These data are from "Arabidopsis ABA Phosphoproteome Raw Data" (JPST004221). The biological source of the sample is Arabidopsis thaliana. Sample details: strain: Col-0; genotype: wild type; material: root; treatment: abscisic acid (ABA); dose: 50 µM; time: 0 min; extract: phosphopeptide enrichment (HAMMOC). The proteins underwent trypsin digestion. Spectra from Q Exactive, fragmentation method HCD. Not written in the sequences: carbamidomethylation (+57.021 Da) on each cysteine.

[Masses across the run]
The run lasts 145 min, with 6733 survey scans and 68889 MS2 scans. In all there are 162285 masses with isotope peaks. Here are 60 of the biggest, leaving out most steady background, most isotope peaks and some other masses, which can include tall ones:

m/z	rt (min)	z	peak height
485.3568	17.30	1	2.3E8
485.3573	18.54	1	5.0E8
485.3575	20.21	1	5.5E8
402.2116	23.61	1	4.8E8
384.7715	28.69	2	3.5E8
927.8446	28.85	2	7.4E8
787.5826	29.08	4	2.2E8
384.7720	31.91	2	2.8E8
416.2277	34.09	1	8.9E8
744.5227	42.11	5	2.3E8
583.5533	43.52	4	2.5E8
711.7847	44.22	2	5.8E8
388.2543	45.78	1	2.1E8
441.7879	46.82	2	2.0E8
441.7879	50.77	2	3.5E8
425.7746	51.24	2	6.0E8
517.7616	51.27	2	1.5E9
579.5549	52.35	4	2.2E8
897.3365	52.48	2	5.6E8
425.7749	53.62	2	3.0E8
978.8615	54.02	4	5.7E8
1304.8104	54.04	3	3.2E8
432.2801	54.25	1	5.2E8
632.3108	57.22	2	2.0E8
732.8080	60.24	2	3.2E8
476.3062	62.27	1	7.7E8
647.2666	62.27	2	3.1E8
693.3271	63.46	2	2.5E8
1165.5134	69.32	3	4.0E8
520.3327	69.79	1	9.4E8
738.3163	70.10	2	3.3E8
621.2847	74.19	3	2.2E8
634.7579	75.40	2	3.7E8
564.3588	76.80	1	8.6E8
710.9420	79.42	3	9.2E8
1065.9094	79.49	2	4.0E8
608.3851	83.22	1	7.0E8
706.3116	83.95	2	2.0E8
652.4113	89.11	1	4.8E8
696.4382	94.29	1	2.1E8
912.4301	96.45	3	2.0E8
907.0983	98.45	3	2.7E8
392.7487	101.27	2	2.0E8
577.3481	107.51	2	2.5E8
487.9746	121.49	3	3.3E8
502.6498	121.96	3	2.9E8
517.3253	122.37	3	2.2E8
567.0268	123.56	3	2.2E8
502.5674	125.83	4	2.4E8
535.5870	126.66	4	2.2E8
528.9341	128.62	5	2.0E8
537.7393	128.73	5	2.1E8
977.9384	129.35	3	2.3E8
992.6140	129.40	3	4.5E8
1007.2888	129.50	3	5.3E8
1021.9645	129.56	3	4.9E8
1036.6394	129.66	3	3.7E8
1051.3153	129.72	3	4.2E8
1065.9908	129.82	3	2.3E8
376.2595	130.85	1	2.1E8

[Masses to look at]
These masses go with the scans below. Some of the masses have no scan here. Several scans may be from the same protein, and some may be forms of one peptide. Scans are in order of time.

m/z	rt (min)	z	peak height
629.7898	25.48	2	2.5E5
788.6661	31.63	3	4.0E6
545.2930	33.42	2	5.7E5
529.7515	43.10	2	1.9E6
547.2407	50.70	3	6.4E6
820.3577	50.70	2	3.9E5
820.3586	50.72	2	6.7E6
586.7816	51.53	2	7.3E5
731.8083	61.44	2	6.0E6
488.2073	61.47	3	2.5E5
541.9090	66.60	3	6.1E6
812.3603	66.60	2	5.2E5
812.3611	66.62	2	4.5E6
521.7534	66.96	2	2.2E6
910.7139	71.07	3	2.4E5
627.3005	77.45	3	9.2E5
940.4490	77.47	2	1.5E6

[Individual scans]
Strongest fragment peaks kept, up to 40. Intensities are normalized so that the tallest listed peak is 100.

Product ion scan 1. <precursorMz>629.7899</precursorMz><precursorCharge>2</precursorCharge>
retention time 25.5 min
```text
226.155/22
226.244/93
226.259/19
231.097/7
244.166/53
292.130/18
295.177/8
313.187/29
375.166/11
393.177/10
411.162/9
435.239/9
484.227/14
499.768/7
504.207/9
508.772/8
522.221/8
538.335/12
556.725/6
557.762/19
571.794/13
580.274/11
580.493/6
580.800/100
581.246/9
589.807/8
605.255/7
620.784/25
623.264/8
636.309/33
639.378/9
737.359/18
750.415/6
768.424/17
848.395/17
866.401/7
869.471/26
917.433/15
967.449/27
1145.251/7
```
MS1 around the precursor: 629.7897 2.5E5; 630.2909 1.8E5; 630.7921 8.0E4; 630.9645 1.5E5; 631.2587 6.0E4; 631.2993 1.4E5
Best match: SGFTETPKS[+79.9663]PK
ID confidence: 0.99
Protein: Mediator-associated protein 2 (At5g64680, F4KF27)
Assignments: 244.166 is y2 | 411.162 is y3 | 636.309 is y5 | 737.359 is y6 | 866.401 is y7 | 967.449 is y8 | 484.227 is y8(2+) | 557.762 is y9(2+) | 292.130 is b3 | 393.177 is b4 | 522.221 is b5 | 623.264 is b6 | 226.155 is y2-18 | 313.187 is y3-98 | 538.335 is y5-98 | 639.378 is y6-98 | 768.424 is y7-98 | 848.395 is y7-18 | 869.471 is y8-98 | 435.239 is y8-98(2+) | 508.772 is y9-98(2+) | 375.166 is b4-18 | 504.207 is b5-18 | 605.255 is b6-18 | 917.433 is b9-98 | 580.800 is parent-98(2+) | 620.784 is parent-18(2+) | 231.097 is int TE

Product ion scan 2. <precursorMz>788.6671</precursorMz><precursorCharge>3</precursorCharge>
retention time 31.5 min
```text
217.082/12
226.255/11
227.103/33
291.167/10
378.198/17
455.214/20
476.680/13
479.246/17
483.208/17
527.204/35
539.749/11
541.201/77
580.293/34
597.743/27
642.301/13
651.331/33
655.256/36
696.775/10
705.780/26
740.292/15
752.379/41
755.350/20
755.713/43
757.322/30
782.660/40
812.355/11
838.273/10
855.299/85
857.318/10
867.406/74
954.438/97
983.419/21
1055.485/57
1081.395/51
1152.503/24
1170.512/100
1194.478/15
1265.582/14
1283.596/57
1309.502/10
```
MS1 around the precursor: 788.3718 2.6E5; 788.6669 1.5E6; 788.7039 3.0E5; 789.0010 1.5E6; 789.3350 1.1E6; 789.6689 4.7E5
Best match: SS[+79.9663]SARGDNPELDTSDTATTSGSK
ID confidence: 0.35
Next best: SSS[+79.9663]ARGDNPELDTSDTATTSGSK (confidence 0.30); S[+79.9663]SSARGDNPELDTSDTATTSGSK (confidence 0.30)
Localization is not certain.
Protein: At1g80210/F18B13_28 (BRCC36A, Q8RW94)
Assignments under the best match: 291.167 is y3 | 378.198 is y4 | 479.246 is y5 | 580.293 is y6 | 651.331 is y7 | 752.379 is y8 | 867.406 is y9 | 954.438 is y10 | 1055.485 is y11 | 1170.512 is y12 | 1283.596 is y13 | 642.301 is y13(2+) | 755.350 is y15(2+) | 855.299 is b8 | 476.680 is b9(2+) | 1081.395 is b10 | 541.201 is b10(2+) | 1194.478 is b11 | 597.743 is b11(2+) | 1309.502 is b12 | 655.256 is b12(2+) | 705.780 is b13(2+) | 1152.503 is y12-18 | 1265.582 is y13-18 | 757.322 is b8-98 | 838.273 is b8-17 | 983.419 is b10-98 | 696.775 is b13-18(2+) | 740.292 is b14-18(2+) | 782.660 is parent-18(3+) | 217.082 is int DT | 227.103 is int PE | 455.214 is int PELD

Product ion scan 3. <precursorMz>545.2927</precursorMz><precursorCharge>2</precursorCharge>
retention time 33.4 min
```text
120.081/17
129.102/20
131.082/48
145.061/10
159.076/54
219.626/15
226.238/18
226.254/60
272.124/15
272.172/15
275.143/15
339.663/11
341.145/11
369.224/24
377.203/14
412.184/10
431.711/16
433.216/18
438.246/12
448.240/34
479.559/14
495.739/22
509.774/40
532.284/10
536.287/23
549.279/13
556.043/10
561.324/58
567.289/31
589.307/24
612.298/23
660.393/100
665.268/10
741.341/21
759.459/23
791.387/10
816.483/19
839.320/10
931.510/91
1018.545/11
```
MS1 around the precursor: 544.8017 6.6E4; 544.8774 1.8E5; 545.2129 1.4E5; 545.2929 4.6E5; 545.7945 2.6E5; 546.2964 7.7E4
Best match: ASN[+0.9840]GVVIATEK
ID confidence: 0.99
Protein: Proteasome subunit alpha type-2-A (PAB1, O23708) (or a close relative)
Assignments: 377.203 is y3 | 448.240 is y4 | 561.324 is y5 | 660.393 is y6 | 759.459 is y7 | 816.483 is y8 | 931.510 is y9 | 1018.545 is y10 | 509.774 is y10(2+) | 159.076 is b2 | 129.102 is y1-18 | 412.184 is b5-18 | 131.082 is a2 | 536.287 is parent-18(2+) | 272.124 is int N[+0.9840]GV

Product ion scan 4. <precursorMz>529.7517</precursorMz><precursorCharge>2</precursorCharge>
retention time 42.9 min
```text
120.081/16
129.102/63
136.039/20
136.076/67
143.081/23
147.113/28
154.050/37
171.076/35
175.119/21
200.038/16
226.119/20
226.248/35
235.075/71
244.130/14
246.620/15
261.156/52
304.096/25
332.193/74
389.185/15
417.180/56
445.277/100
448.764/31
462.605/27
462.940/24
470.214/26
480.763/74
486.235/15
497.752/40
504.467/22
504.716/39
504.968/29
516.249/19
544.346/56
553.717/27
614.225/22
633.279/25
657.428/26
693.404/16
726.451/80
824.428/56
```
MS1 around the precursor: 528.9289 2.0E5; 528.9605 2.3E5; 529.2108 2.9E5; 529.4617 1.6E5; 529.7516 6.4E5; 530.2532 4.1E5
Best match: SM[+15.9949]S[+79.9663]LVLANK
ID confidence: 0.99
Protein: At1g80210/F18B13_28 (BRCC36A, Q8RW94)
Assignments: 147.113 is y1 | 261.156 is y2 | 332.193 is y3 | 445.277 is y4 | 544.346 is y5 | 657.428 is y6 | 824.428 is y7 | 486.235 is y8(2+) | 235.075 is b2 | 614.225 is b5 | 129.102 is y1-18 | 244.130 is y2-17 | 726.451 is y7-98 | 171.076 is b2-64 | 304.096 is b3-98 | 417.180 is b4-98 | 516.249 is b5-98 | 480.763 is parent-98(2+) | 497.752 is parent-64(2+)

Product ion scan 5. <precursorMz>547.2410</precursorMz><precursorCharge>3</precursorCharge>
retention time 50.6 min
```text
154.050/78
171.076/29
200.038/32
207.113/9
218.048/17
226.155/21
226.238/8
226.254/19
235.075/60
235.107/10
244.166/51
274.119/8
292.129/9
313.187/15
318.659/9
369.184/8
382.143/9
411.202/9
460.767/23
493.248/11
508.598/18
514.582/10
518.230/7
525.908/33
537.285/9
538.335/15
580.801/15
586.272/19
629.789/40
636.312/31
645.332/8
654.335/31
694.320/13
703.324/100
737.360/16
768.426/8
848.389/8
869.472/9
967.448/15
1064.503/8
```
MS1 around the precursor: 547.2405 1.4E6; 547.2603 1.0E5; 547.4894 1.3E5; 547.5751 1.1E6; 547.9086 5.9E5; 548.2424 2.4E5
Compared with scan 1, this peptide measures about 381.14 Da heavier. Recurring here: that scan's y2, y5, y6 and y8.
Best match: SM[+15.9949]FSGFTETPKS[+79.9663]PK
ID confidence: 0.99
Protein: Mediator-associated protein 2 (At5g64680, F4KF27)
Assignments: 244.166 is y2 | 636.312 is y5 | 318.659 is y5(2+) | 737.360 is y6 | 369.184 is y6(2+) | 967.448 is y8 | 586.272 is y10(2+) | 629.789 is y11(2+) | 703.324 is y12(2+) | 518.230 is y13(3+) | 235.075 is b2 | 382.143 is b3 | 226.155 is y2-18 | 313.187 is y3-98 | 538.335 is y5-98 | 768.426 is y7-98 | 848.389 is y7-18 | 869.472 is y8-98 | 537.285 is y10-98(2+) | 580.801 is y11-98(2+) | 654.335 is y12-98(2+) | 694.320 is y12-18(2+) | 171.076 is b2-64 | 514.582 is parent-98(3+) | 525.908 is parent-64(3+) | 207.113 is int FS-28 | 235.107 is int FS | 274.119 is int FSG-18 | 292.129 is int FSG

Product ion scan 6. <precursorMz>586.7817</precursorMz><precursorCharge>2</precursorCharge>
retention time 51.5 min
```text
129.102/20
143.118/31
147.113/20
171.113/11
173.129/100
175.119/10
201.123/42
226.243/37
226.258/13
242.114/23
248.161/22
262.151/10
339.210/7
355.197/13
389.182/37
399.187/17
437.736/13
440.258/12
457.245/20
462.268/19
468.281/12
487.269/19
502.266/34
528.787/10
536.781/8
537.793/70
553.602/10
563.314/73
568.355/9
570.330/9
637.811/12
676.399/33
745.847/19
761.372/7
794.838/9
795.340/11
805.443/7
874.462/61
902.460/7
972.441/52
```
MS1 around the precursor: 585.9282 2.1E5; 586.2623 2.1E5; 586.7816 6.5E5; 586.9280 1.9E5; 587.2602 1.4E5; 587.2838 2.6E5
Best match: TVS[+79.9663]EITTVSR
ID confidence: 0.99
Protein: Putative RING-H2 finger protein ATL12 (ATL12, Q9SL78)
Assignments: 175.119 is y1 | 262.151 is y2 | 462.268 is y4 | 563.314 is y5 | 676.399 is y6 | 805.443 is y7 | 972.441 is y8 | 201.123 is b2 | 874.462 is y8-98 | 437.736 is y8-98(2+) | 487.269 is y9-98(2+) | 399.187 is b4-98 | 173.129 is a2 | 537.793 is parent-98(2+)

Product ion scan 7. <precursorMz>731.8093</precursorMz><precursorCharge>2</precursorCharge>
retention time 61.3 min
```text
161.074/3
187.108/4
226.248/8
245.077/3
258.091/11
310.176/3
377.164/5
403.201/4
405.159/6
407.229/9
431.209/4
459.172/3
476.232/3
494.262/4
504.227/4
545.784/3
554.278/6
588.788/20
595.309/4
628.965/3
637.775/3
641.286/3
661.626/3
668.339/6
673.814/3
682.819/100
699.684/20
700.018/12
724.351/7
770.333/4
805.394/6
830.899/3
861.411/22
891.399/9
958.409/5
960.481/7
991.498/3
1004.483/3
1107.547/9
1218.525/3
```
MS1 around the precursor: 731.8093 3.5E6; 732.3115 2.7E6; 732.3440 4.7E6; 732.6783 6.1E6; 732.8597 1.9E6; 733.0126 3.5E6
Best match: GMS[+79.9663]FVHETSPYK
ID confidence: 0.99
Protein: Aldo-keto reductase family 4 member C10 (AKR4C10, Q84TF0)
Assignments: 310.176 is y2 | 407.229 is y3 | 494.262 is y4 | 595.309 is y5 | 724.351 is y6 | 861.411 is y7 | 431.209 is y7(2+) | 960.481 is y8 | 1107.547 is y9 | 554.278 is y9(2+) | 637.775 is y10(2+) | 588.788 is y10-98(2+) | 258.091 is b3-98 | 405.159 is b4-98 | 504.227 is b5-98 | 641.286 is b6-98 | 770.333 is b7-98 | 958.409 is b9-98 | 1218.525 is b11-98 | 161.074 is a2 | 682.819 is parent-98(2+)

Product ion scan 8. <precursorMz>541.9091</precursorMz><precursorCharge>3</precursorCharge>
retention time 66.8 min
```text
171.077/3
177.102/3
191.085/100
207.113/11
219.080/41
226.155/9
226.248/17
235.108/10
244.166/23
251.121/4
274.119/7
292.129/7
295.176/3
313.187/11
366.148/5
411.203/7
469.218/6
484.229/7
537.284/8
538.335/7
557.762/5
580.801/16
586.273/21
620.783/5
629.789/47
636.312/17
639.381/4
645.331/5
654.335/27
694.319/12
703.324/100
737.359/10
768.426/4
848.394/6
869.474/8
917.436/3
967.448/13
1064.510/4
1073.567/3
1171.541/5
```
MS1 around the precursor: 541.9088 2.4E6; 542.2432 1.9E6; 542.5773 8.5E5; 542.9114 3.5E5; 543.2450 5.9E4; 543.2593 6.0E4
Against scan 5, the neutral mass is about 16.00 Da lighter. The peaks in common include scan 5's y2, y5, y6, y8, y10(2+), y11(2+) and y12(2+). Shifted by that mass: that scan's b2 to 219.080, b3 to 366.148.
Best match: SMFSGFTETPKS[+79.9663]PK
ID confidence: 0.99
Protein: Mediator-associated protein 2 (At5g64680, F4KF27)
Assignments: 244.166 is y2 | 636.312 is y5 | 737.359 is y6 | 967.448 is y8 | 484.229 is y8(2+) | 557.762 is y9(2+) | 1171.541 is y10 | 586.273 is y10(2+) | 629.789 is y11(2+) | 703.324 is y12(2+) | 469.218 is y12(3+) | 219.080 is b2 | 366.148 is b3 | 226.155 is y2-18 | 313.187 is y3-98 | 538.335 is y5-98 | 639.381 is y6-98 | 768.426 is y7-98 | 848.394 is y7-18 | 869.474 is y8-98 | 1073.567 is y10-98 | 537.284 is y10-98(2+) | 580.801 is y11-98(2+) | 620.783 is y11-18(2+) | 654.335 is y12-98(2+) | 694.319 is y12-18(2+) | 191.085 is a2 | 207.113 is int FS-28 | 235.108 is int FS | 274.119 is int FSG-18 | 292.129 is int FSG

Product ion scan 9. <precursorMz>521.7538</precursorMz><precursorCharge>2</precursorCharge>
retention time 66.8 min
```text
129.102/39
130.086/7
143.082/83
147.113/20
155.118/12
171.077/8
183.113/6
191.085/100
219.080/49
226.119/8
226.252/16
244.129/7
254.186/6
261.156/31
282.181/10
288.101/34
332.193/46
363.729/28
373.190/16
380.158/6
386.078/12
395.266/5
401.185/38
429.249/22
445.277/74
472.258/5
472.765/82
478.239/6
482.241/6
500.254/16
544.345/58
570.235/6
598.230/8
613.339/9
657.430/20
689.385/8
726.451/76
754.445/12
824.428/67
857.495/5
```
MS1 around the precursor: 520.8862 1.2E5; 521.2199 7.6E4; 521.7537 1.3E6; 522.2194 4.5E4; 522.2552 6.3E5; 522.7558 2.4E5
Compared with scan 4, the neutral mass is about 16.00 Da lighter. The peaks in common include that scan's y1, y2, y3, y4, y5, y6 and y7. Moved by the same mass, divided by the ion's charge: scan 4's b2 to 219.080, b5 to 598.230, y8(2+) to 478.239.
Best match: SMS[+79.9663]LVLANK
ID confidence: 0.99
Protein: At1g80210/F18B13_28 (BRCC36A, Q8RW94)
Assignments: 147.113 is y1 | 261.156 is y2 | 332.193 is y3 | 445.277 is y4 | 544.345 is y5 | 657.430 is y6 | 824.428 is y7 | 478.239 is y8(2+) | 219.080 is b2 | 386.078 is b3 | 598.230 is b5 | 129.102 is y1-18 | 130.086 is y1-17 | 244.129 is y2-17 | 726.451 is y7-98 | 363.729 is y7-98(2+) | 857.495 is y8-98 | 429.249 is y8-98(2+) | 288.101 is b3-98 | 401.185 is b4-98 | 500.254 is b5-98 | 613.339 is b6-98 | 191.085 is a2 | 570.235 is a5 | 472.765 is parent-98(2+) | 380.158 is int S[+79.9663]LV

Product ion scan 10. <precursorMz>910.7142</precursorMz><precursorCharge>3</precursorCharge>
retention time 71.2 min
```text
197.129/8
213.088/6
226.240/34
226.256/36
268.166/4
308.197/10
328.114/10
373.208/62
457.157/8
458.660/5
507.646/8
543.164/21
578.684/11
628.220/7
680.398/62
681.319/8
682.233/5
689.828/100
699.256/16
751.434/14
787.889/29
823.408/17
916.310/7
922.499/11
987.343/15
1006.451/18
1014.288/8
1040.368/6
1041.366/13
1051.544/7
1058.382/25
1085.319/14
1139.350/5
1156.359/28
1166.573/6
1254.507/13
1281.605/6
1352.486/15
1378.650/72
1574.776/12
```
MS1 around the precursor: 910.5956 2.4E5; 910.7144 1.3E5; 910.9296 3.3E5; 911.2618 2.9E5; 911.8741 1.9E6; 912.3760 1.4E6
Best match: MDENDS[+79.9663]GGQAAPVPDDEGNAPPLPEK
ID confidence: 0.90
Protein: non-specific serine/threonine protein kinase (AT9943_LOCUS7689, A0A7G2EDA2)
Assignments: 373.208 is y3 | 680.398 is y6 | 751.434 is y7 | 922.499 is y9 | 1051.544 is y10 | 1166.573 is y11 | 1281.605 is y12 | 1378.650 is y13 | 689.828 is y13(2+) | 1574.776 is y15 | 787.889 is y15(2+) | 823.408 is y16(2+) | 1014.288 is b9 | 1085.319 is b10 | 1156.359 is b11 | 1352.486 is b13 | 681.319 is y13-17(2+) | 916.310 is b9-98 | 987.343 is b10-98 | 1058.382 is b11-98 | 1254.507 is b13-98 | 197.129 is int PV | 213.088 is int PD | 268.166 is int APV | 308.197 is int PPL | 328.114 is int PDD | 457.157 is int PDDE | 628.220 is int PDDEGN

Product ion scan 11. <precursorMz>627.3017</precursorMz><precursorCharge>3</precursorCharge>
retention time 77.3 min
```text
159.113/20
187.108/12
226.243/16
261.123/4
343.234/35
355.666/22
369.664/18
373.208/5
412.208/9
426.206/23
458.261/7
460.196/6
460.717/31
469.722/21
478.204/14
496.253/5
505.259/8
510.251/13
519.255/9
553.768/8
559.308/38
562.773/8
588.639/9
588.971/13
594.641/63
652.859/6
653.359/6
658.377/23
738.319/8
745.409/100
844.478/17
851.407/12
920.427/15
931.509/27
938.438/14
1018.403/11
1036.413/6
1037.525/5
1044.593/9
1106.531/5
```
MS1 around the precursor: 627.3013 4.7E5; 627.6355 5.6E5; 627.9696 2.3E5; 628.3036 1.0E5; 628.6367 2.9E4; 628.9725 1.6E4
Best match: S[+79.9663]PSSHPYLSVSVTDPVK
ID confidence: 0.90
Next best: SPS[+79.9663]SHPYLSVSVTDPVK (confidence 0.05)
Localization is not certain.
Protein: Sorting nexin 1 (SNX1, Q9FG38)
Assignments under the best match: 343.234 is y3 | 458.261 is y4 | 559.308 is y5 | 658.377 is y6 | 745.409 is y7 | 373.208 is y7(2+) | 844.478 is y8 | 931.509 is y9 | 1044.593 is y10 | 652.859 is y12(2+) | 1036.413 is b9 | 478.204 is b5-98 | 738.319 is b7-98 | 369.664 is b7-98(2+) | 851.407 is b8-98 | 426.206 is b8-98(2+) | 938.438 is b9-98 | 1018.403 is b9-18 | 469.722 is b9-98(2+) | 519.255 is b10-98(2+) | 562.773 is b11-98(2+) | 594.641 is parent-98(3+) | 159.113 is int SV-28 | 187.108 is int SV | 261.123 is int PY | 653.359 is y12(2+) 13C

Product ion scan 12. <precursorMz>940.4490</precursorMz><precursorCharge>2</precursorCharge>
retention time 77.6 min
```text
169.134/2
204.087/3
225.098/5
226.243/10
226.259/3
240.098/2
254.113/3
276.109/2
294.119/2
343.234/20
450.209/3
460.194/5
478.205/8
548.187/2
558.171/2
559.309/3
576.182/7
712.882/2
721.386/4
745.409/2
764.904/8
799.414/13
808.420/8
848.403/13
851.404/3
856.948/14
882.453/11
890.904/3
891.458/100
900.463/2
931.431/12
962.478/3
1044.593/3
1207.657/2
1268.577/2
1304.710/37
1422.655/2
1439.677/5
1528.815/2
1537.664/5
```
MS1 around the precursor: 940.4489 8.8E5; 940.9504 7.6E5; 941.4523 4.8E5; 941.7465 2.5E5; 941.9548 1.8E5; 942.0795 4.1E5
The same neutral mass as scan 11, at another charge and at about the same time. The peaks in common include scan 11's y3, y5, y7 and y10.
Best match: S[+79.9663]PSSHPYLSVSVTDPVK
ID confidence: 0.98
Protein: Sorting nexin 1 (SNX1, Q9FG38)
Assignments: 343.234 is y3 | 559.309 is y5 | 745.409 is y7 | 1044.593 is y10 | 1207.657 is y11 | 1304.710 is y12 | 721.386 is y13(2+) | 764.904 is y14(2+) | 808.420 is y15(2+) | 856.948 is y16(2+) | 576.182 is b5 | 1537.664 is b14 | 799.414 is y15-18(2+) | 254.113 is b3-98 | 478.205 is b5-98 | 558.171 is b5-18 | 851.404 is b8-98 | 1439.677 is b14-98 | 548.187 is a5 | 891.458 is parent-98(2+) | 225.098 is int SH

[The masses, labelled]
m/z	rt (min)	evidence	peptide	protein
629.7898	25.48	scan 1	SGFTETPKS[+79.9663]PK	At5g64680
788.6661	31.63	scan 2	SS[+79.9663]SARGDNPELDTSDTATTSGSK (site uncertain)	BRCC36A
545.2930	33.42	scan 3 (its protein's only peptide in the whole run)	ASN[+0.9840]GVVIATEK	PAB1 (or a close relative) (rests on one peptide)
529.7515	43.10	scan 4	SM[+15.9949]S[+79.9663]LVLANK	BRCC36A
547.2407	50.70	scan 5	SM[+15.9949]FSGFTETPKS[+79.9663]PK	At5g64680
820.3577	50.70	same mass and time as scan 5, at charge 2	SM[+15.9949]FSGFTETPKS[+79.9663]PK	At5g64680
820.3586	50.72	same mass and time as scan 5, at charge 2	SM[+15.9949]FSGFTETPKS[+79.9663]PK	At5g64680
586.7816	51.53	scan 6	TVS[+79.9663]EITTVSR	ATL12
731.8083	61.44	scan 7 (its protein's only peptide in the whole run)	GMS[+79.9663]FVHETSPYK	AKR4C10 (rests on one peptide)
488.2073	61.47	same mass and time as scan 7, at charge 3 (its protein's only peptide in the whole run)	GMS[+79.9663]FVHETSPYK	AKR4C10 (rests on one peptide)
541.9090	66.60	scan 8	SMFSGFTETPKS[+79.9663]PK	At5g64680
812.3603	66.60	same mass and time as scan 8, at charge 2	SMFSGFTETPKS[+79.9663]PK	At5g64680
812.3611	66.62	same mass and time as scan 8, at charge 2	SMFSGFTETPKS[+79.9663]PK	At5g64680
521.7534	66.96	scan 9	SMS[+79.9663]LVLANK	BRCC36A
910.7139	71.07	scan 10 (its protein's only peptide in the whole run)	MDENDS[+79.9663]GGQAAPVPDDEGNAPPLPEK	non-specific serine/threonine protein kinase (A0A7G2EDA2) (rests on one peptide)
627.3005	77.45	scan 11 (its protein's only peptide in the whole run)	S[+79.9663]PSSHPYLSVSVTDPVK (site uncertain)	SNX1 (rests on one peptide)
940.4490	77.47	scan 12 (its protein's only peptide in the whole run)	S[+79.9663]PSSHPYLSVSVTDPVK	SNX1 (rests on one peptide)

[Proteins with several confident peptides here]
- Scans 1, 5 and 8: 2 peptides of Mediator-associated protein 2 (At5g64680, F4KF27). These scans cover residues 162-175 of its 211 residues.
- Scans 2, 4 and 9: 2 peptides of At1g80210/F18B13_28 (BRCC36A, Q8RW94). These scans cover residues 160-168 and 188-210 of its 406 residues.